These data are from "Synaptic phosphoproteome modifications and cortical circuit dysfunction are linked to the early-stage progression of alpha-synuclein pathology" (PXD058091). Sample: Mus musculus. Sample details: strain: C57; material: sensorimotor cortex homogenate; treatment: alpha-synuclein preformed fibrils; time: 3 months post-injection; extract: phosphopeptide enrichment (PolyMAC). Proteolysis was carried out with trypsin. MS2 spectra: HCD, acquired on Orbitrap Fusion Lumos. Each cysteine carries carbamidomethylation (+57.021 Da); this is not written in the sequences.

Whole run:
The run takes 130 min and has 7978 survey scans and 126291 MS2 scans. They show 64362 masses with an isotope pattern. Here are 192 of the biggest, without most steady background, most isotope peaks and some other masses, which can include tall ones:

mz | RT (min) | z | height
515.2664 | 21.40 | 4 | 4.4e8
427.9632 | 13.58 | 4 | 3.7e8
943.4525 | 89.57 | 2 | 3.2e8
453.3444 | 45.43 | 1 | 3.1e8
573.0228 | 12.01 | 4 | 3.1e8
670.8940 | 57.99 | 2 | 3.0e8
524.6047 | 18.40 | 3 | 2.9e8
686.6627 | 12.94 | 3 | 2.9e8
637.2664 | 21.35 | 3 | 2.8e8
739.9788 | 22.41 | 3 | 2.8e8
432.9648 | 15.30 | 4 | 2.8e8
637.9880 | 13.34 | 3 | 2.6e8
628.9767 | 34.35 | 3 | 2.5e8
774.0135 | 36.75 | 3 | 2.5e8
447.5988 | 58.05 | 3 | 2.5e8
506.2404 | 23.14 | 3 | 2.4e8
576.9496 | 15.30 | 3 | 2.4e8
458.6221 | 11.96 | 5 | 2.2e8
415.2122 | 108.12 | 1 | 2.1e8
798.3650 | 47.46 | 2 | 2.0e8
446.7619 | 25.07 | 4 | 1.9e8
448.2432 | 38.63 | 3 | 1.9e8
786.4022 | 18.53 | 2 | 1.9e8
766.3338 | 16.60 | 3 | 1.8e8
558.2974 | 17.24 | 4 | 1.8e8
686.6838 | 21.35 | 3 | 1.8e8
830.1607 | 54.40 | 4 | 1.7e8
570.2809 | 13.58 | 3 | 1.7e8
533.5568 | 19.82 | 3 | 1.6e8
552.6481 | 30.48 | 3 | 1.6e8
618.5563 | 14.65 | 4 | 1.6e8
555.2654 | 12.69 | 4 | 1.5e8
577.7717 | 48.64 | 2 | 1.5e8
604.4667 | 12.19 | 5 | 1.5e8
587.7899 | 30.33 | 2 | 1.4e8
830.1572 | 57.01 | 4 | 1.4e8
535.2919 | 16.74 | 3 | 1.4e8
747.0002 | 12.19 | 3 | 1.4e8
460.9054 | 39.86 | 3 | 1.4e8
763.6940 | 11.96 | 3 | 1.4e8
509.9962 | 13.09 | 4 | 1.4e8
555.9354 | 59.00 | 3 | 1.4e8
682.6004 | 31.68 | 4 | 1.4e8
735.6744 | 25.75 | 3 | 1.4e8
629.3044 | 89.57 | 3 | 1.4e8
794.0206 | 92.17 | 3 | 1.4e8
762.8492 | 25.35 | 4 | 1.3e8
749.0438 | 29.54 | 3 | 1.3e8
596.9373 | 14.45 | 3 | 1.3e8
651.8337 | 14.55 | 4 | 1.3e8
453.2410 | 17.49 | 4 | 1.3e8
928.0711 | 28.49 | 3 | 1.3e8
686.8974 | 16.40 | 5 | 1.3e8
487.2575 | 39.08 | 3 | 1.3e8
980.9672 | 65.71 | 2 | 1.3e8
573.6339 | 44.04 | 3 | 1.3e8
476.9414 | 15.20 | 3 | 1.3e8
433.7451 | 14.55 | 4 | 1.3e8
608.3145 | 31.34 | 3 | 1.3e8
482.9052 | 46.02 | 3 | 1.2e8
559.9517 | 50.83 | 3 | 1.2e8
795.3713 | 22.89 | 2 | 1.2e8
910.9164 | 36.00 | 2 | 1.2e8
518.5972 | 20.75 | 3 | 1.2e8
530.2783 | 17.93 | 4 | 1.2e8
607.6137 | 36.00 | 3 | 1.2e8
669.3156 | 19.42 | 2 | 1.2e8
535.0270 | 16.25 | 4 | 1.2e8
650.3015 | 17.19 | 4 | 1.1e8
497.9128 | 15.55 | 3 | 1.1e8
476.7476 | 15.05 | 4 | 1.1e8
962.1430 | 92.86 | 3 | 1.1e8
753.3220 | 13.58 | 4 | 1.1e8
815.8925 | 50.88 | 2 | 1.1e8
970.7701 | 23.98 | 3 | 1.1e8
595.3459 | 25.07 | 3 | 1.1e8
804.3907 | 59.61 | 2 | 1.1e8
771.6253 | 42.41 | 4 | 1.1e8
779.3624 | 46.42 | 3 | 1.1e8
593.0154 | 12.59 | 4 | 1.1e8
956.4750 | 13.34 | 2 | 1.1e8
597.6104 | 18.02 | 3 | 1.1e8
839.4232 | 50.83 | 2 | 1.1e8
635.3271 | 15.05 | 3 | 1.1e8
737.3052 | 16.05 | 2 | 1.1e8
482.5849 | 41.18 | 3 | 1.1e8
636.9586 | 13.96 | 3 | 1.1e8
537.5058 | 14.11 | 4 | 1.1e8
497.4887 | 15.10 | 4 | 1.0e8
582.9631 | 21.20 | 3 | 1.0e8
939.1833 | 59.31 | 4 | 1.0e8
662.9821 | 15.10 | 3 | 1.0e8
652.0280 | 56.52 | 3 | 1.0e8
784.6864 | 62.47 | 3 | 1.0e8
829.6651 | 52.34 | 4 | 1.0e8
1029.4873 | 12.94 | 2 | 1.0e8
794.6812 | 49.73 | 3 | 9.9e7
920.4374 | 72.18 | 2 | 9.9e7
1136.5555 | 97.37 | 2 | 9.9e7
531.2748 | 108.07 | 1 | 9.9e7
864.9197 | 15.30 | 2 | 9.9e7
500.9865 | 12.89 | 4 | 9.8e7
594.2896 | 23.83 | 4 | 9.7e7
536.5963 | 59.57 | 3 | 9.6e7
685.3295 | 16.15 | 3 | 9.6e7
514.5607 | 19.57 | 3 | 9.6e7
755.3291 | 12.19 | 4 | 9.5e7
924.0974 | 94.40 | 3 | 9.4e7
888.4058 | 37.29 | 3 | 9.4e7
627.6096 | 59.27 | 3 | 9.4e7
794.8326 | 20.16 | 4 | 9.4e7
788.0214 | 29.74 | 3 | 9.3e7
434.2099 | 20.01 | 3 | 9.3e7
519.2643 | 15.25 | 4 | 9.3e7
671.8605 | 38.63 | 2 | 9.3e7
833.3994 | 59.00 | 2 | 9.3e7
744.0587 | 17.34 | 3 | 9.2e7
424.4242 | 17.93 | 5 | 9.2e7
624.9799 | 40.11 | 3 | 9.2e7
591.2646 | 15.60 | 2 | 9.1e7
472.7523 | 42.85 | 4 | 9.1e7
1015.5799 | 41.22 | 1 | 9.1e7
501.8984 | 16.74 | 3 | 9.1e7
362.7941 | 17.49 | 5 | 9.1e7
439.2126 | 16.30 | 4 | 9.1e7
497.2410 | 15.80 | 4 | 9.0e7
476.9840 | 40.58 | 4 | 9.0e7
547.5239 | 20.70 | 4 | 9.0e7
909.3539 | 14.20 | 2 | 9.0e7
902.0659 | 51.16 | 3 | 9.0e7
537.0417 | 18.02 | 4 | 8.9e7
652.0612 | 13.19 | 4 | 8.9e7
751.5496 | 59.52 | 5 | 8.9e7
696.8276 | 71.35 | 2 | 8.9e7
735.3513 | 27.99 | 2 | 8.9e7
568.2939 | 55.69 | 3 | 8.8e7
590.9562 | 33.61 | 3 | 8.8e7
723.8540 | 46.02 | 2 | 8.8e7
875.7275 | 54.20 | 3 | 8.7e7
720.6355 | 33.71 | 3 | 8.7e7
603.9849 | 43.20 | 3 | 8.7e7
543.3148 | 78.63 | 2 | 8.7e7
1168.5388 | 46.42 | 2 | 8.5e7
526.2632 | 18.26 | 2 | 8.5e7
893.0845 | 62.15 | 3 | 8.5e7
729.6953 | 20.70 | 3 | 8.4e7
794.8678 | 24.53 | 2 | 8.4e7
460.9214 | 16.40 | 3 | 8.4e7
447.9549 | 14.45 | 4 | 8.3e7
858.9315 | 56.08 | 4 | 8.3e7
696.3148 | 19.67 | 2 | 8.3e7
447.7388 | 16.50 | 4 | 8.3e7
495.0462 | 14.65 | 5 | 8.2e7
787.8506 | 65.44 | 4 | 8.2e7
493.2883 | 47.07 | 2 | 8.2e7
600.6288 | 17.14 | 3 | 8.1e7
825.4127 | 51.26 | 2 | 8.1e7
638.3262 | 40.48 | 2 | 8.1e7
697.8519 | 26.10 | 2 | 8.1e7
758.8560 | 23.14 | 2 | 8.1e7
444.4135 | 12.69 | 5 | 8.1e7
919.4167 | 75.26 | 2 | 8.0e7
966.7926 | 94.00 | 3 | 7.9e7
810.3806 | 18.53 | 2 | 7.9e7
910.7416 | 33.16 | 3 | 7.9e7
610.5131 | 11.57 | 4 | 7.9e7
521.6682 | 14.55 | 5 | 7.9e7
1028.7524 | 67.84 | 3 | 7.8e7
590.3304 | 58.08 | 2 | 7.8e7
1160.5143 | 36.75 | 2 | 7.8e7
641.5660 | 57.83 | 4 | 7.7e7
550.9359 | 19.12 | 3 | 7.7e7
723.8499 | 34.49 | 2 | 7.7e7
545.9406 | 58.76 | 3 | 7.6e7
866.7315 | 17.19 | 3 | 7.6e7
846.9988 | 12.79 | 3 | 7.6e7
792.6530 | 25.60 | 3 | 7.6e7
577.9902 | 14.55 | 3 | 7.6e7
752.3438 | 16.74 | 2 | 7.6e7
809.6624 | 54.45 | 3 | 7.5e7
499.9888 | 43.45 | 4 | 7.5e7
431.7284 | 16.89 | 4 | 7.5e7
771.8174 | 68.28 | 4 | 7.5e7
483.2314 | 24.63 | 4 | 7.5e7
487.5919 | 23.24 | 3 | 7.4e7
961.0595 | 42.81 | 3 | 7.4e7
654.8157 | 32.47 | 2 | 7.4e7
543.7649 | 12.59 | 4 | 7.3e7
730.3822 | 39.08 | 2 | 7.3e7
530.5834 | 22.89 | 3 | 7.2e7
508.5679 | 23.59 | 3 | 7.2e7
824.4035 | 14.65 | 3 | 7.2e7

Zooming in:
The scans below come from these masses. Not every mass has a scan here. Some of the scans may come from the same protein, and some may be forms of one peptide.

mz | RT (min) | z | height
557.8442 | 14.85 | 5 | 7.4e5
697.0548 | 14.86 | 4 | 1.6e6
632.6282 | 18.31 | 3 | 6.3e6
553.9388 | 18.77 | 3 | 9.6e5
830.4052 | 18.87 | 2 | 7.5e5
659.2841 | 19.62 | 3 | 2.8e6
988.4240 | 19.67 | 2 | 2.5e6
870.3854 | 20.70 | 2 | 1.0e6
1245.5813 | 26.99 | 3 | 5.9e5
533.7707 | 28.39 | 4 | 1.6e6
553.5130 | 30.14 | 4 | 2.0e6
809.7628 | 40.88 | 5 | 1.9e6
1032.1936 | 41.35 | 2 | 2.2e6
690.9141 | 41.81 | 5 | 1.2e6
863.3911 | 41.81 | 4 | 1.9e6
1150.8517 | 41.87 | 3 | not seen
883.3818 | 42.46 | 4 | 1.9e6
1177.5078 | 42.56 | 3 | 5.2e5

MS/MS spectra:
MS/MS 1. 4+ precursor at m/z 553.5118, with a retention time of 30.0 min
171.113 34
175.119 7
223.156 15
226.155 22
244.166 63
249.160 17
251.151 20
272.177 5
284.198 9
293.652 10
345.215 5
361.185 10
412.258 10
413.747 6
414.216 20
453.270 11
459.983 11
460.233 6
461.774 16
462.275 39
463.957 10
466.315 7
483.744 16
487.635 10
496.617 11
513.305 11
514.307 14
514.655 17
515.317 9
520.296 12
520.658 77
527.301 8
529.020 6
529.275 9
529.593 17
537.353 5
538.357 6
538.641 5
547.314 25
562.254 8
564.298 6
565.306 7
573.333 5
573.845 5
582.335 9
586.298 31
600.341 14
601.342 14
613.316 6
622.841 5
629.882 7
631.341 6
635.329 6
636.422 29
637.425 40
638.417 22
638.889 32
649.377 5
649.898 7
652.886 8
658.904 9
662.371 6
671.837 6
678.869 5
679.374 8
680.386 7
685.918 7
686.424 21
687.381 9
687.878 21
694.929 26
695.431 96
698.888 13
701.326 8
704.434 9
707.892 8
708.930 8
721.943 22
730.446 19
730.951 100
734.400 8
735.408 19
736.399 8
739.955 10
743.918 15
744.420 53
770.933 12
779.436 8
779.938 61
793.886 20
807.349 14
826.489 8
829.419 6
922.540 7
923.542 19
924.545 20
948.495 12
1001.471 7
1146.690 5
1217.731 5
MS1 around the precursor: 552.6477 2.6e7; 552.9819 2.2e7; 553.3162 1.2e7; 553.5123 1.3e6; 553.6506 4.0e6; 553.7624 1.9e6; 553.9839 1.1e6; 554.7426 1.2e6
Annotated peaks:
175.12,y1
361.19,y3
586.30,y5
293.65,y5^2
701.33,y6
829.42,y7
483.74,y8^2
562.25,y14^3
414.22,b3
527.30,b4
793.89,y14-98^2
249.16,a2
529.02,precursor-98^4
529.28,precursor-98^4 iso1
Peptide candidates:
1. YIHLPEES(+79.97)PVHKDPQGER, probability 90%
Protein: Erythrocyte membrane protein band 4.1 like 1 (Epb41l1, E9PV14)

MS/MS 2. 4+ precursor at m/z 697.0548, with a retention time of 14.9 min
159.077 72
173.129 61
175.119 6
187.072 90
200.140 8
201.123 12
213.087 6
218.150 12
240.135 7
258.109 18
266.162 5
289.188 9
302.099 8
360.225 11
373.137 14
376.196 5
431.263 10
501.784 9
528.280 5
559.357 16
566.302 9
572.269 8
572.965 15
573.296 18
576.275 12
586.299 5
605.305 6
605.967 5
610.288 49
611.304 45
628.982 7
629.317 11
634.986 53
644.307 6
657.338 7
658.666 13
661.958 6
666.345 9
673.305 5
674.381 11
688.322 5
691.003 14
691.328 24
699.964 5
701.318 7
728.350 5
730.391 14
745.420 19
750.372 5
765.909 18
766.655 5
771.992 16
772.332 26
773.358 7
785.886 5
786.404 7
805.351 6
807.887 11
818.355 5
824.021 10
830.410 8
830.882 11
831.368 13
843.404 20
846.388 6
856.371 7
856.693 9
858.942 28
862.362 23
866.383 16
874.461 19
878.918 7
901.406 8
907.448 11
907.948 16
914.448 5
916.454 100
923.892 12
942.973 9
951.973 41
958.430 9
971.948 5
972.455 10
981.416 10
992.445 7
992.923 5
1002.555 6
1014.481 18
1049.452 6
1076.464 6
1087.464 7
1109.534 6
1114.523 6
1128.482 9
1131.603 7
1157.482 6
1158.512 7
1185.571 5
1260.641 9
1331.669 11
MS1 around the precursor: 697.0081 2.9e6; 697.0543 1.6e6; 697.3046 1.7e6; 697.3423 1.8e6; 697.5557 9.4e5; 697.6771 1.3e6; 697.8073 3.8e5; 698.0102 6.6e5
Annotated peaks:
175.12,y1
376.20,y4
576.28,y6
610.29,y11^2
866.38,y17^2
923.89,y18^2
661.96,y19^3
1049.45,y20^2
699.96,y20^3
1157.48,y22^2
771.99,y22^3
824.02,y24^3
862.36,y25^3
201.12,b2
688.32,b7
173.13,a2
772.33,y22^3 iso1
Peptide candidates:
1. SLDGVSENHDAGPDGDKREDDAESGGR, probability 90%
Protein: a variant or close relative of Erythrocyte membrane protein band 4.1 like 1 (Epb41l1, E9PV14)

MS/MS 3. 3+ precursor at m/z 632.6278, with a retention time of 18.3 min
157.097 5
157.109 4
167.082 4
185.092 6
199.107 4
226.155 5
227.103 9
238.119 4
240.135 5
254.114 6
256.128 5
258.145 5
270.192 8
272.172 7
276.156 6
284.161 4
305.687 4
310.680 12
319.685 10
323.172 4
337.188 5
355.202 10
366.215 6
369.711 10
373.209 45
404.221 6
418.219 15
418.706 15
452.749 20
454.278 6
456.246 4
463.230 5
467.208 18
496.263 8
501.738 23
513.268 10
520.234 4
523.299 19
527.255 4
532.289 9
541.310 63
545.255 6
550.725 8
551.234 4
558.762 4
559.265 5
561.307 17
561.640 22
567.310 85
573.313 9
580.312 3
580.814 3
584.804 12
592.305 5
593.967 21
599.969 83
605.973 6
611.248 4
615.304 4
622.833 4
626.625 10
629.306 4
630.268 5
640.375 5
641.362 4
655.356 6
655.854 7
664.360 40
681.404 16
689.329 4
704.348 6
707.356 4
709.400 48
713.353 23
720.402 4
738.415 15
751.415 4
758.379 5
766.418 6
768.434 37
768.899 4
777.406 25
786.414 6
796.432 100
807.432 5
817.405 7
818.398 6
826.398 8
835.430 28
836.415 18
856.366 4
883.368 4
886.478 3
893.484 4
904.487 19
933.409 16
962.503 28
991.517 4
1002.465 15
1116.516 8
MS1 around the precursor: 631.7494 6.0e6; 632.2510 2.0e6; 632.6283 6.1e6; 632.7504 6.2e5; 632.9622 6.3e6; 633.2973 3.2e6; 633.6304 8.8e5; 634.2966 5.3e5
Annotated peaks:
276.16,y2
373.21,y3
611.25,y5
550.73,y9^2
270.19,b2
454.28,b4
541.31,b5
319.69,b6^2
709.40,b7
355.20,b7^2
796.43,b8
893.48,b9
258.15,y2-18
456.25,y4-98
513.27,y5-98
641.36,y6-98
738.42,y7-98
369.71,y7-98^2
1002.47,y9-98
501.74,y9-98^2
545.26,y10-98^2
523.30,b5-18
310.68,b6-18^2
962.50,b10-98
713.35,b14-98^2
826.40,b16-98^2
681.40,a7
768.43,a8
599.97,precursor-98^3
626.63,precursor-18^3
157.10,PS-28 internal
167.08,PS-18 internal
185.09,PS internal
199.11,PE-28 internal
226.16,PK internal
227.10,PE internal
238.12,SPA-18 internal
256.13,SPA internal
Peptide candidates:
1. RLPSSPASPS(+79.97)PKGT(+79.97)PEK, probability 99%
Protein: Erythrocyte membrane protein band 4.1 like 1 (Epb41l1, E9PV14)

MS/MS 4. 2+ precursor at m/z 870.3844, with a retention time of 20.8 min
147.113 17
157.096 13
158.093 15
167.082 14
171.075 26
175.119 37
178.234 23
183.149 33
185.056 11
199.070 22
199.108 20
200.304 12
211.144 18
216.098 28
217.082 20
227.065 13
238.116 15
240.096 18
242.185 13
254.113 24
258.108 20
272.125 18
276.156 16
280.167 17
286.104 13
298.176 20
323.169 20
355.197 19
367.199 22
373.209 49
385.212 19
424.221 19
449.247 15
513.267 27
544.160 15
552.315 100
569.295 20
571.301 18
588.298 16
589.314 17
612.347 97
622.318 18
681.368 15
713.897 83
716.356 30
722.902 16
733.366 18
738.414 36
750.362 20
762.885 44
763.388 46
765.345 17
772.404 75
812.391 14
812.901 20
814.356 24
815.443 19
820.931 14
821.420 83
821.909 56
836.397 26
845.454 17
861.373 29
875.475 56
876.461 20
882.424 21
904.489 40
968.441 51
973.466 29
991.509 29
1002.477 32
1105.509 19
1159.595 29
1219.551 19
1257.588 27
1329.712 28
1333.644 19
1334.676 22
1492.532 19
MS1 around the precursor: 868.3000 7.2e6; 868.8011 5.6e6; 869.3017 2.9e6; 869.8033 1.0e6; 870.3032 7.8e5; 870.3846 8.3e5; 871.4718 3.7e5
Relative to scan 3, this peptide measures about 156.11 Da lighter. The peaks in common include scan 3's y2 and y3. Shifted by that mass: that scan's b4 to 298.18 (b3 here), b5 to 385.21 (b4 here).
Annotated peaks:
147.11,y1
276.16,y2
373.21,y3
836.40,y7
211.14,b2
298.18,b3
385.21,b4
355.20,y3-18
513.27,y5-98
738.41,y7-98
1257.59,y12-98
280.17,b3-18
367.20,b4-18
622.32,b7-18
183.15,a2
Peptide candidates:
1. LPSSPASPS(+79.97)PKGT(+79.97)PEK, probability 80%
2. LPSSPAS(+79.97)PSPKGT(+79.97)PEK, probability 10%
3. LPSS(+79.97)PASPSPKGT(+79.97)PEK, probability 5%
Protein: Erythrocyte membrane protein band 4.1 like 1 (Epb41l1, E9PV14)

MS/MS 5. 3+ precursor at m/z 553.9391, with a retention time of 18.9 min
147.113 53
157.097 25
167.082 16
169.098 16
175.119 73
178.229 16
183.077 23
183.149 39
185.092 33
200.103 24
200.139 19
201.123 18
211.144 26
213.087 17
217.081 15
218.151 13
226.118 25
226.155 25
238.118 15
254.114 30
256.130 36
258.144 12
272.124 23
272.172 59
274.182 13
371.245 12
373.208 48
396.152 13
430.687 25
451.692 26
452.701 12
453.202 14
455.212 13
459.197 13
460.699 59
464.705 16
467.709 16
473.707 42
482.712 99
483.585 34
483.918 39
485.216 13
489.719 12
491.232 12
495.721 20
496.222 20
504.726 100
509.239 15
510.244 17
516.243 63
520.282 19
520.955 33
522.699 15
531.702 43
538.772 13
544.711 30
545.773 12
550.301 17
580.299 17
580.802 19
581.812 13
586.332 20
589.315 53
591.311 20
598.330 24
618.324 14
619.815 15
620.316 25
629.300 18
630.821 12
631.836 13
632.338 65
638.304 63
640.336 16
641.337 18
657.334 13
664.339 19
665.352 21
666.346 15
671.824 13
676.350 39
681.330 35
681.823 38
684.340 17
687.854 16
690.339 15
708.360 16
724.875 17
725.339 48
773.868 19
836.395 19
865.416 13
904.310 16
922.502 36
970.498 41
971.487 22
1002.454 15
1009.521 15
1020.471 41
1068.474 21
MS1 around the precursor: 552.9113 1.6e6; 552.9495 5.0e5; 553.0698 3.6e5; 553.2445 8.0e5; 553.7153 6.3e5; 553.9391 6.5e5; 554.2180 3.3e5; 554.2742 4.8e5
Annotated peaks:
147.11,y1
373.21,y3
836.40,y7
1020.47,y9
638.30,y12^2
681.82,y13^2
725.34,y14^2
773.87,y15^2
516.24,y15^3
211.14,b2
640.34,b7
258.14,y2-18
453.20,y8-18^2
922.50,y9-98
1002.45,y9-18
1009.52,y10-98
589.32,y12-98^2
629.30,y12-18^2
676.35,y14-98^2
724.88,y15-98^2
708.36,b15-98^2
183.15,a2
238.12,SPA-18 internal
254.11,PSS-18 internal
256.13,SPA internal
272.12,PSS internal
Peptide candidates:
1. LPSSPASPSPKGT(+79.97)PEK, probability 95%
2. LPSSPASPS(+79.97)PKGTPEK, probability 5%
Protein: Erythrocyte membrane protein band 4.1 like 1 (Epb41l1, E9PV14)

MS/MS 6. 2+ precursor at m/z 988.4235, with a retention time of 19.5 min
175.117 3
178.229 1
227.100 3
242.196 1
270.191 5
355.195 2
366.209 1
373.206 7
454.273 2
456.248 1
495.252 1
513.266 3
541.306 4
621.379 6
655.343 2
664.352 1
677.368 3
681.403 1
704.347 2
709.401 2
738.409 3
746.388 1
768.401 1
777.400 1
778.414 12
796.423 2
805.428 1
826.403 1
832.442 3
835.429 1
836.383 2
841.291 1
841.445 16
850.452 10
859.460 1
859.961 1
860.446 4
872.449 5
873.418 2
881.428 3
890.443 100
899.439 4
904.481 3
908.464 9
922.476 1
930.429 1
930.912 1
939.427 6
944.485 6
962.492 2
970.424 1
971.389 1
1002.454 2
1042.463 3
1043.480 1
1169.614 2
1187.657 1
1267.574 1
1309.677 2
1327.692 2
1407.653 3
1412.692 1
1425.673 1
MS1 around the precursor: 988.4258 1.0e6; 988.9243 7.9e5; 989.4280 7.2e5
Compared with scan 3, the neutral mass is about 79.97 Da heavier. Recurring here: scan 3's b2, b4, b5, b7 and y3.
Annotated peaks:
373.21,y3
836.38,y7
270.19,b2
454.27,b4
541.31,b5
709.40,b7
355.20,y3-18
456.25,y4-98
513.27,y5-98
738.41,y7-98
1002.45,y9-98
778.41,b8-98
1042.46,b10-98
242.20,a2
681.40,a7
939.43,precursor-98^2
Peptide candidates:
1. RLPSSPAS(+79.97)PS(+79.97)PKGT(+79.97)PEK, probability 90%
Protein: Erythrocyte membrane protein band 4.1 like 1 (Epb41l1, E9PV14)

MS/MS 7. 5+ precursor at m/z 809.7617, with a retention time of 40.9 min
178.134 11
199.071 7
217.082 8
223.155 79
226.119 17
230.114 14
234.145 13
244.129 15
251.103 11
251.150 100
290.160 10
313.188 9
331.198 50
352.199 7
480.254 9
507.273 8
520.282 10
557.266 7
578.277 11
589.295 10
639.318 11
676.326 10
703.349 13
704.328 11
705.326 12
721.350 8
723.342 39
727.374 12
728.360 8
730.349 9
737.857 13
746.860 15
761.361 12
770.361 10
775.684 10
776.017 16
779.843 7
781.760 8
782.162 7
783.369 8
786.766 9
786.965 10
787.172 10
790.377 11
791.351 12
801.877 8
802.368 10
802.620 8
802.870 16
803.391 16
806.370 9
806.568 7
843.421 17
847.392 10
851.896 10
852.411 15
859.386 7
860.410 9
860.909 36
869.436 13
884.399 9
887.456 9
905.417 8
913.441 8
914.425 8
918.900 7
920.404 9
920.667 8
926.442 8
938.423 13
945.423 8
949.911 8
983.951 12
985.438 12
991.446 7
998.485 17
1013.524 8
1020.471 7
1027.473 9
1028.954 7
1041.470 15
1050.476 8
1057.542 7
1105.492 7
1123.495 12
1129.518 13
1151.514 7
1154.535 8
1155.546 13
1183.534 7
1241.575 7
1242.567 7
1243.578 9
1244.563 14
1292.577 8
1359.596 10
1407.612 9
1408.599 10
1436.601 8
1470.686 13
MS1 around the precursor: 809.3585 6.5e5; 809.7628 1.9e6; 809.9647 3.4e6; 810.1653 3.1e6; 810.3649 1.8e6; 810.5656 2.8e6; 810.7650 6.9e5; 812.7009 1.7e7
Annotated peaks:
234.15,y2
331.20,y3
985.44,y8
1155.55,y10
578.28,y10^2
251.15,b2
352.20,b3
480.25,b4
723.34,b6
639.32,b11^2
703.35,b12^2
746.86,b13^2
803.39,b14^2
860.91,b15^2
926.44,b16^2
983.95,b17^2
1041.47,b18^2
1105.49,b19^2
775.68,b20^3
1244.56,b21^2
313.19,y3-18
887.46,y8-98
730.35,y14-98^2
705.33,b6-18
737.86,b13-18^2
851.90,b15-18^2
852.41,b15-17^2
1436.60,b25-18^2
223.16,a2
806.37,precursor-17^5
199.07,DT-18 internal
217.08,DT internal
230.11,TQ internal
244.13,DK internal
251.10,YS internal
776.02,b20^3 iso1
806.57,precursor-17^5 iso1
Peptide candidates:
1. HLTQQDTRPAEQSLDMDDKDYSEADGLSERTT(+79.97)PSK, probability 55%
2. HLTQQDTRPAEQSLDMDDKDYSEADGLS(+79.97)ERTTPSK, probability 20%
3. HLTQQDTRPAEQSLDMDDKDYSEADGLSERT(+79.97)TPSK, probability 20%
Protein: Erythrocyte membrane protein band 4.1 like 1 (Epb41l1, E9PV14)

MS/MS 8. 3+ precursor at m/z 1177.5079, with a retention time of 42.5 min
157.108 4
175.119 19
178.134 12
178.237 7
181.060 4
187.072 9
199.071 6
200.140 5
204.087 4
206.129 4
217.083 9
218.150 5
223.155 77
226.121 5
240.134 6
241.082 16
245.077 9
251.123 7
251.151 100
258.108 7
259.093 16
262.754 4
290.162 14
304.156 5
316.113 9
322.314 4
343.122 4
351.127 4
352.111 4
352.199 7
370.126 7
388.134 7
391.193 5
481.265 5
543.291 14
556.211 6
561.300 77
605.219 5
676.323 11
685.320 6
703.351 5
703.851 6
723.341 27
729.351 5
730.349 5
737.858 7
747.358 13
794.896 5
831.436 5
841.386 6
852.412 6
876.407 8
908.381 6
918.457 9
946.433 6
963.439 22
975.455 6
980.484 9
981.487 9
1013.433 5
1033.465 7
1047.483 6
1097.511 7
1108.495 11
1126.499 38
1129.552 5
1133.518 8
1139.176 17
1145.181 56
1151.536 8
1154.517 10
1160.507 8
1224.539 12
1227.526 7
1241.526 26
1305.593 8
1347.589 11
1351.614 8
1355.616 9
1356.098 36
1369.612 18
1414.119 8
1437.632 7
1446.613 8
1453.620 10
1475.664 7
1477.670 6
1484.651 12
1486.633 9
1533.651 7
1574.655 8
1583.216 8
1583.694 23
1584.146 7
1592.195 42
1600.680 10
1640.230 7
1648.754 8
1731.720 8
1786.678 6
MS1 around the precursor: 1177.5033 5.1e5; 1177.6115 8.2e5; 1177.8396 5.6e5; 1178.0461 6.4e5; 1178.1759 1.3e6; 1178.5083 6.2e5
Annotated peaks:
175.12,y1
304.16,y2
391.19,y3
561.30,y5
676.32,y6
747.36,y7
876.41,y8
963.44,y9
1126.50,y10
1241.53,y11
1369.61,y12
685.32,y12^2
1484.65,y13
251.15,b2
352.20,b3
723.34,b6
980.48,b8
703.35,b12^2
157.11,y1-18
543.29,y5-18
729.35,y7-18
1108.50,y10-18
1351.61,y12-18
1355.62,y24-98^2
737.86,b13-98^2
223.16,a2
187.07,AD internal
199.07,DT-18 internal
217.08,DT internal
258.11,EQ internal
316.11,EAD internal
703.85,b12^2 iso1
981.49,b8 iso1
Peptide candidates:
1. HLTQQDTRPAEQS(+79.97)LDMDDKDYSEADGLSER, probability 95%
Protein: Erythrocyte membrane protein band 4.1 like 1 (Epb41l1, E9PV14)

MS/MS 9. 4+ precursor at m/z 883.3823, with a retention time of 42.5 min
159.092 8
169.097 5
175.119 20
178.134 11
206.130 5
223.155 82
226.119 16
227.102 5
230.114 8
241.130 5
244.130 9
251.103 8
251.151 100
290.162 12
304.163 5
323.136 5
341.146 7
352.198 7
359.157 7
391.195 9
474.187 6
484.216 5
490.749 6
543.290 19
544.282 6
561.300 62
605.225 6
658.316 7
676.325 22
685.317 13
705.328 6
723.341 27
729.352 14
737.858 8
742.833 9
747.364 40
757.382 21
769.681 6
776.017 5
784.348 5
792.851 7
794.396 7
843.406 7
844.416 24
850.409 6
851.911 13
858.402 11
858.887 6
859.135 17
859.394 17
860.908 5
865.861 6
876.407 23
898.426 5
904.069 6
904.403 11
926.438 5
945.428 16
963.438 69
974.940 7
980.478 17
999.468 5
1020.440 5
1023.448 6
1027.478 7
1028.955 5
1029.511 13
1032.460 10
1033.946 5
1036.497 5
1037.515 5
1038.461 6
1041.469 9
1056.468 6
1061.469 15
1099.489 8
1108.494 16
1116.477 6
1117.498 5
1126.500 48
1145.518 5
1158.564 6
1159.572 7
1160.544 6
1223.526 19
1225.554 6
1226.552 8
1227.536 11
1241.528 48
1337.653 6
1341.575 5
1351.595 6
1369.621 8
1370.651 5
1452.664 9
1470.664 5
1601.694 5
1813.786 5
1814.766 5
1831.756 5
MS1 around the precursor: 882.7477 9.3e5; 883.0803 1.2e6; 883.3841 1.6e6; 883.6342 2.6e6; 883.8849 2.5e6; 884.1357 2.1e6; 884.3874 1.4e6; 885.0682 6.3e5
Same neutral mass as scan 8, in a different charge state and at about the same time. Recurring here: that scan's y6, y7, y8, y9, y10, y11, y12 and y12^2.
Annotated peaks:
175.12,y1
304.16,y2
391.20,y3
561.30,y5
676.33,y6
747.36,y7
876.41,y8
963.44,y9
1126.50,y10
1241.53,y11
1369.62,y12
685.32,y12^2
742.83,y13^2
865.86,y15^2
251.15,b2
352.20,b3
723.34,b6
490.75,b8^2
244.13,y4-17^2
543.29,y5-18
658.32,y6-18
729.35,y7-18
858.40,y8-18
945.43,y9-18
1108.49,y10-18
1223.53,y11-18
705.33,b6-18
737.86,b13-98^2
794.40,b14-98^2
851.91,b15-98^2
974.94,b17-98^2
1032.46,b18-98^2
223.16,a2
858.89,precursor-98^4
169.10,PA internal
230.11,TQ internal
251.10,YS internal
359.16,DDK internal
474.19,DDKD internal
859.14,precursor-98^4 iso1
Peptide candidates:
1. HLTQQDTRPAEQS(+79.97)LDMDDKDYSEADGLSER, probability 95%
2. HLTQQDT(+79.97)RPAEQSLDMDDKDYSEADGLSER, probability 5%
Protein: Erythrocyte membrane protein band 4.1 like 1 (Epb41l1, E9PV14)

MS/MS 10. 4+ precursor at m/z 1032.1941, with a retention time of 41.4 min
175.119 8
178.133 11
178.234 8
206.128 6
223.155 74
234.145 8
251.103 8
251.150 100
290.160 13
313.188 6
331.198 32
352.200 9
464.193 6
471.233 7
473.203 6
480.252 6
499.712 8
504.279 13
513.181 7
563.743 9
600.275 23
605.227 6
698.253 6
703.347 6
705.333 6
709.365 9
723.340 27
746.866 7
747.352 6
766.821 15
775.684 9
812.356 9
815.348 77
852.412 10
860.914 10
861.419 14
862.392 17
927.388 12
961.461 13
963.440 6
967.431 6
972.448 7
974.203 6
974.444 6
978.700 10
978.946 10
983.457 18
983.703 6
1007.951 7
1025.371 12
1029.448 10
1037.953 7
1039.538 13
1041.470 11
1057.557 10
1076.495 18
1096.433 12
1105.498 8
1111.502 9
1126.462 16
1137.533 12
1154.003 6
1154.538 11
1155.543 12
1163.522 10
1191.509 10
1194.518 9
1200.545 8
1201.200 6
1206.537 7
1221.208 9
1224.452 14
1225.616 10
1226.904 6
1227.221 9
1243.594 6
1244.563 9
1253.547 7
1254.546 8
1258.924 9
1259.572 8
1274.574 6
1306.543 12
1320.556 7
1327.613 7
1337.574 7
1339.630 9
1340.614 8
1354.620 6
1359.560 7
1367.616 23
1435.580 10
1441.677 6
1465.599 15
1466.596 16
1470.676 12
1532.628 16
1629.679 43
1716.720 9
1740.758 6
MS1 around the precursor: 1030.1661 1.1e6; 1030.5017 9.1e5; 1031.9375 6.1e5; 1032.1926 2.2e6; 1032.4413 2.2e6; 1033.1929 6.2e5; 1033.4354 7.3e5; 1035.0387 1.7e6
Annotated peaks:
234.15,y2
331.20,y3
1155.54,y10
1470.68,y13
251.15,b2
352.20,b3
480.25,b4
723.34,b6
703.35,b12^2
746.87,b13^2
860.91,b15^2
1041.47,b18^2
1105.50,b19^2
775.68,b20^3
1244.56,b21^2
313.19,y3-18
967.43,y8-18
1057.56,y10-98
1137.53,y10-18
1253.55,y11-17
705.33,b6-18
852.41,b15-17^2
1154.00,b20-18^2
1629.68,b29-98^2
223.16,a2
473.20,TQQD internal
861.42,b15^2 iso1
1254.55,y11-17 iso1
Peptide candidates:
1. HLTQQDTRPAEQSLDMDDKDYS(+79.97)EADGLSERTT(+79.97)PSK as its M+1 isotope, probability 25%
2. HLTQQDTRPAEQSLDMDDKDYSEADGLS(+79.97)ERTT(+79.97)PSK as its M+1 isotope, probability 15%
3. HLTQQDTRPAEQSLDMDDKDYSEADGLSERT(+79.97)T(+79.97)PSK as its M+1 isotope, probability 10%
4. HLTQQDTRPAEQSLDMDDKDYS(+79.97)EADGLS(+79.97)ERTTPSK as its M+1 isotope, probability 10%
Protein: Erythrocyte membrane protein band 4.1 like 1 (Epb41l1, E9PV14), if the peptide is right

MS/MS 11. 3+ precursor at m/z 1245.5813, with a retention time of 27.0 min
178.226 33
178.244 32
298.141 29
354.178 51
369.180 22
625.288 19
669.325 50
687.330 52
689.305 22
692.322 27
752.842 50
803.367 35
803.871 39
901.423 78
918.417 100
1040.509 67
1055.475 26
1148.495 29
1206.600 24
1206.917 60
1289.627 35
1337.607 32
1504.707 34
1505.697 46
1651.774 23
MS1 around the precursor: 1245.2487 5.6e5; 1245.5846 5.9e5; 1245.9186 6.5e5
Annotated peaks:
692.32,y6
918.42,y8
1055.48,y9
752.84,y14^2
803.37,y15^2
901.42,y17^2
687.33,b6
1040.51,b9
669.33,b12^2
625.29,b11-17^2
298.14,PEA internal
354.18,PQQ internal
369.18,PEAA internal
803.87,y15^2 iso1
Peptide candidates:
1. KAQEETPQQPEAAAAVTT(+79.97)PVTPAGHSHPETNSNEK as its M+2 isotope, probability 70%
2. KAQEETPQQPEAAAAVT(+79.97)TPVTPAGHSHPETNSNEK as its M+2 isotope, probability 20%
Protein: Erythrocyte membrane protein band 4.1 like 1 (Epb41l1, E9PV14)

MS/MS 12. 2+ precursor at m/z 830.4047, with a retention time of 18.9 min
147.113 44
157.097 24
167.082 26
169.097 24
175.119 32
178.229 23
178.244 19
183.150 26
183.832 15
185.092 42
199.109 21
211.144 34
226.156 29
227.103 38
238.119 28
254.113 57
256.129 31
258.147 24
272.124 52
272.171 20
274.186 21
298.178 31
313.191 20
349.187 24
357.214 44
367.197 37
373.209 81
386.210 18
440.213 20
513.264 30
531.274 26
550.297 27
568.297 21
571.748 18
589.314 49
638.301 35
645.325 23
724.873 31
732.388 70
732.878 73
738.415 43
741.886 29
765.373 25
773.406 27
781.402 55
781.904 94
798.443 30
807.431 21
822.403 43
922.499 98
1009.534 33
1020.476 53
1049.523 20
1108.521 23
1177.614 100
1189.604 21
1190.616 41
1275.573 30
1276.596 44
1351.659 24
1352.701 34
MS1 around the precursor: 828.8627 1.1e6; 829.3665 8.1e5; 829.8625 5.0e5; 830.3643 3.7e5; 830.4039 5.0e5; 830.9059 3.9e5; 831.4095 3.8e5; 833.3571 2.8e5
The same neutral mass as scan 5, in a different charge state and at about the same time. The peaks in common include scan 5's b2, y1, y3, y9 and y12^2.
Annotated peaks:
147.11,y1
373.21,y3
1020.48,y9
638.30,y12^2
211.14,b2
298.18,b3
258.15,y2-18
513.26,y5-98
738.42,y7-98
922.50,y9-98
1009.53,y10-98
1177.61,y12-98
589.31,y12-98^2
724.87,y15-98^2
367.20,b4-18
183.15,a2
157.10,PS-28 internal
167.08,PS-18 internal
169.10,PA internal
185.09,PS internal
199.11,PE-28 internal
226.16,PK internal
227.10,PE internal
238.12,SPA-18 internal
254.11,PSS-18 internal
256.13,SPA internal
272.12,PSS internal
440.21,PSSPA internal
Peptide candidates:
1. LPSSPASPSPKGT(+79.97)PEK, probability 80%
2. LPSSPASPS(+79.97)PKGTPEK, probability 15%
Protein: Erythrocyte membrane protein band 4.1 like 1 (Epb41l1, E9PV14)

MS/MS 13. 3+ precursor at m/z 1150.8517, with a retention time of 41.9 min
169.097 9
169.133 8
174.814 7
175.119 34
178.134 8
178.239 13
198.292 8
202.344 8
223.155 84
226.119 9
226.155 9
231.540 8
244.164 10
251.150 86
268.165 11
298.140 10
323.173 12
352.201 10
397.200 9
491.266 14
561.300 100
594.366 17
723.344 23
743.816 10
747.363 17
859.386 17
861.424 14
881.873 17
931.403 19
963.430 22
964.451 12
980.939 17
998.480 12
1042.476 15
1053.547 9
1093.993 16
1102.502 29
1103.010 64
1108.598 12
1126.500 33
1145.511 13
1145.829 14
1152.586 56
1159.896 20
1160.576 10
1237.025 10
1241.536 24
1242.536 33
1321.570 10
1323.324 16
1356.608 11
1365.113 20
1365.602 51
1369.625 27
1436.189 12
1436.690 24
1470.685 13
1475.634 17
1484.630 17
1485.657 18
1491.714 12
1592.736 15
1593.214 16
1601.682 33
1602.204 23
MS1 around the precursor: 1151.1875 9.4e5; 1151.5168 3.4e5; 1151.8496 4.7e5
Against scan 9, this peptide measures about 79.97 Da lighter. Shared peaks include that scan's b6, y1, y5, y7, y9, y10, y11 and y12.
Annotated peaks:
175.12,y1
561.30,y5
747.36,y7
963.43,y9
1126.50,y10
1241.54,y11
1369.63,y12
1484.63,y13
251.15,b2
352.20,b3
723.34,b6
859.39,y8-17
223.16,a2
298.14,PAE internal
1242.54,y11 iso1
Peptide candidates:
1. HLTQQDTRPAEQSLDMDDKDYSEADGLSER, probability 90%
Protein: Erythrocyte membrane protein band 4.1 like 1 (Epb41l1, E9PV14)

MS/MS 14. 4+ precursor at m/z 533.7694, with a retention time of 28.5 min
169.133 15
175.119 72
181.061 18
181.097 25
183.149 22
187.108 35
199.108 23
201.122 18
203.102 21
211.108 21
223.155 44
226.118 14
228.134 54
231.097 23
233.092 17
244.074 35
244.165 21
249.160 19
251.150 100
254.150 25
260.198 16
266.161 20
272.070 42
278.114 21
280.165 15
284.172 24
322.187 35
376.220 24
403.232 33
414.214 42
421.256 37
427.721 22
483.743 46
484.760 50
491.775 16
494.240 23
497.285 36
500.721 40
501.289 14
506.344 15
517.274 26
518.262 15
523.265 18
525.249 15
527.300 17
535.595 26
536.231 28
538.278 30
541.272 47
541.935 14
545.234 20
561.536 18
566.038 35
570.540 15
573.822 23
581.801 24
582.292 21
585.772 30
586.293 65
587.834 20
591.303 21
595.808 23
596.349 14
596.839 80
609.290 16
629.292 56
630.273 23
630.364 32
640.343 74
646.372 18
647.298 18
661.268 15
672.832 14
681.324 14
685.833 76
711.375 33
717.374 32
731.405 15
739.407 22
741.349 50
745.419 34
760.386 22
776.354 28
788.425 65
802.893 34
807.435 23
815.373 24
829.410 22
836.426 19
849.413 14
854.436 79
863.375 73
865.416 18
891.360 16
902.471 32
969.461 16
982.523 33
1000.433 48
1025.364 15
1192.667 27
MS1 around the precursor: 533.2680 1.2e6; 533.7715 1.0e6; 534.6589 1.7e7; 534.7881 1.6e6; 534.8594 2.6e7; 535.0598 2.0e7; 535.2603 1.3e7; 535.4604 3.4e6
Annotated peaks:
175.12,y1
181.10,y3^2
586.29,y5
829.41,y7
483.74,y8^2
581.80,y10^2
802.89,y14^2
535.60,y14^3
414.21,b3
527.30,b4
969.46,b8
681.32,y12-17^2
249.16,a2
Peptide candidates:
1. YIHLPEESPVHKDPQGER as its M+1 isotope, probability 80%
Protein: Erythrocyte membrane protein band 4.1 like 1 (Epb41l1, E9PV14), if the peptide is right

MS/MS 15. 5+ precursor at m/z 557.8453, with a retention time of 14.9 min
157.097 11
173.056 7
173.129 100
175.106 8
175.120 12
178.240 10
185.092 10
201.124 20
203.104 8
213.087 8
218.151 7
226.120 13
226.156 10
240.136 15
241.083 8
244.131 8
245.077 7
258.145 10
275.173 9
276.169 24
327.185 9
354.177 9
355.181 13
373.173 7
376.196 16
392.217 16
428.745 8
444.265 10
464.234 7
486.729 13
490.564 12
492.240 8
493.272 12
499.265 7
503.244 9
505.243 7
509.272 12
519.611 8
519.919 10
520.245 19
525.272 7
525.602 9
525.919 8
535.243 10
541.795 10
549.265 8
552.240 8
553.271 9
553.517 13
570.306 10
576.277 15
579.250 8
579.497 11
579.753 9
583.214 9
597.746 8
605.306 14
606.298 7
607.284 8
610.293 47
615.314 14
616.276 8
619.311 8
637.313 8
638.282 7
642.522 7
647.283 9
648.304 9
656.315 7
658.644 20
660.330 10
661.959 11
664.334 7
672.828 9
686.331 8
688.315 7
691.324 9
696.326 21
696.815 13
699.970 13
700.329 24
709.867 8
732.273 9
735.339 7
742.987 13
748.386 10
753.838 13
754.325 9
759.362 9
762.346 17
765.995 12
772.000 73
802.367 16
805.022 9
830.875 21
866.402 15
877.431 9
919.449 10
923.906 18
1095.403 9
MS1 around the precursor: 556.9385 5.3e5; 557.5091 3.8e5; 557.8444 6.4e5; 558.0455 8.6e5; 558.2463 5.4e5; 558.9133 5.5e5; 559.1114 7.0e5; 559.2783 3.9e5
The same neutral mass as scan 2, at another charge and at about the same time. The peaks in common include that scan's y4, y6, y11^2, y17^2, y18^2, y19^3, y20^3 and y22^3.
Annotated peaks:
175.12,y1
376.20,y4
505.24,y5
576.28,y6
610.29,y11^2
696.33,y13^2
753.84,y14^2
535.24,y15^3
830.88,y16^2
866.40,y17^2
923.91,y18^2
616.28,y18^3
661.96,y19^3
699.97,y20^3
742.99,y21^3
772.00,y22^3
805.02,y23^3
201.12,b2
373.17,b4
688.32,b7
802.37,b8
173.13,a2
660.33,a7
226.12,AGP internal
244.13,GVS internal
Peptide candidates:
1. SLDGVSENHDAGPDGDKREDDAESGGR, probability 99%
Protein: a variant or close relative of Erythrocyte membrane protein band 4.1 like 1 (Epb41l1, E9PV14)

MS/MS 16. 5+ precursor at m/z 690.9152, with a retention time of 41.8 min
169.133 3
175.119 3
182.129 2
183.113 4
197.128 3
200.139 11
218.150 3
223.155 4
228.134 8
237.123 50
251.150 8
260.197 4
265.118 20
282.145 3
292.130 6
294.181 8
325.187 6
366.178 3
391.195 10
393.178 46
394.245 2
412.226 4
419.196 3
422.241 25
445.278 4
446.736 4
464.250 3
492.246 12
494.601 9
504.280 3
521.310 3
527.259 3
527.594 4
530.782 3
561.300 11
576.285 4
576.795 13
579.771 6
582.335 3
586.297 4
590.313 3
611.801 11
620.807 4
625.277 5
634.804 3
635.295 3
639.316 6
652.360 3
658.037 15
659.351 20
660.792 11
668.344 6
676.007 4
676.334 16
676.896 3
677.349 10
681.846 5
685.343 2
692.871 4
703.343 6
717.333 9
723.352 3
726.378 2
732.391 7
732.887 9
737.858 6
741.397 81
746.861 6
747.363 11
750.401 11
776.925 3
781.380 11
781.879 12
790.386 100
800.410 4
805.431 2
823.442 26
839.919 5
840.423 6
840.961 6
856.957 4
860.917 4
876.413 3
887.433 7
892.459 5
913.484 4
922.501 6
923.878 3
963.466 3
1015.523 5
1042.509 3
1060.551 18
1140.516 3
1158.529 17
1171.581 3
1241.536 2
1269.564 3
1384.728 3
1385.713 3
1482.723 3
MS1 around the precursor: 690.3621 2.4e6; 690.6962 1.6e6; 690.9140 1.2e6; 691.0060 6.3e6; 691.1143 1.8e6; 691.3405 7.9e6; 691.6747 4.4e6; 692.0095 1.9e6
The same neutral mass as scan 13, in a different charge state and at about the same time. The peaks in common include that scan's b2, b6, y1, y5, y7 and y11.
Annotated peaks:
175.12,y1
391.20,y3
504.28,y4
561.30,y5
676.33,y6
747.36,y7
876.41,y8
1241.54,y11
251.15,b2
723.35,b6
639.32,b11^2
703.34,b12^2
746.86,b13^2
860.92,b15^2
590.31,b5-18
963.47,b8-17
737.86,b13-18^2
223.16,a2
Peptide candidates:
1. HLTQQDTRPAEQSLDMDDKDYSEADGLSER, probability 90%
Protein: Erythrocyte membrane protein band 4.1 like 1 (Epb41l1, E9PV14)

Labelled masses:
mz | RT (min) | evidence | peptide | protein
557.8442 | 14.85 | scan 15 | SLDGVSENHDAGPDGDKREDDAESGGR | a variant or close relative of Epb41l1
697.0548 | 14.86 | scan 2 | SLDGVSENHDAGPDGDKREDDAESGGR | a variant or close relative of Epb41l1
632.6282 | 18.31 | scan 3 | RLPSSPASPS(+79.97)PKGT(+79.97)PEK | Epb41l1
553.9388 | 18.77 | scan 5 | LPSSPASPSPKGT(+79.97)PEK (site uncertain) | Epb41l1
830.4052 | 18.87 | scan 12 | LPSSPASPSPKGT(+79.97)PEK (site uncertain) | Epb41l1
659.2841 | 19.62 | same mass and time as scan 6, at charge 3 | RLPSSPAS(+79.97)PS(+79.97)PKGT(+79.97)PEK | Epb41l1
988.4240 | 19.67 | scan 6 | RLPSSPAS(+79.97)PS(+79.97)PKGT(+79.97)PEK | Epb41l1
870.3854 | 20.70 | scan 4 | LPSSPASPS(+79.97)PKGT(+79.97)PEK (site uncertain) | Epb41l1
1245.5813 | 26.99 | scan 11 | KAQEETPQQPEAAAAVTT(+79.97)PVTPAGHSHPETNSNEK as its M+2 isotope (site uncertain) | Epb41l1
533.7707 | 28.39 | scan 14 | YIHLPEESPVHKDPQGER as its M+1 isotope (uncertain) | Epb41l1, if the peptide is right
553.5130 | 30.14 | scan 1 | YIHLPEES(+79.97)PVHKDPQGER | Epb41l1
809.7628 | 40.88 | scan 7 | HLTQQDTRPAEQSLDMDDKDYSEADGLSERTT(+79.97)PSK (site uncertain) | Epb41l1
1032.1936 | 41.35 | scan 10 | HLTQQDTRPAEQSLDMDDKDYS(+79.97)EADGLSERTT(+79.97)PSK as its M+1 isotope (only a guess) | Epb41l1, if the peptide is right
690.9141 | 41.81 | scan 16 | HLTQQDTRPAEQSLDMDDKDYSEADGLSER | Epb41l1
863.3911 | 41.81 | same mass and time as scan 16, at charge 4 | HLTQQDTRPAEQSLDMDDKDYSEADGLSER | Epb41l1
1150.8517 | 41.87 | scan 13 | HLTQQDTRPAEQSLDMDDKDYSEADGLSER | Epb41l1
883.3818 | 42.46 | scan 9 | HLTQQDTRPAEQS(+79.97)LDMDDKDYSEADGLSER (site uncertain) | Epb41l1
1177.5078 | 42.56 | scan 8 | HLTQQDTRPAEQS(+79.97)LDMDDKDYSEADGLSER | Epb41l1

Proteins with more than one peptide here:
- Scans 1, 2, 3, 4, 5, 6, 7, 8, 9, 11, 12, 13, 15 and 16: 7 peptides of Erythrocyte membrane protein band 4.1 like 1 (Epb41l1, E9PV14) or of its close relatives. Scans 10 and 14 may belong here too.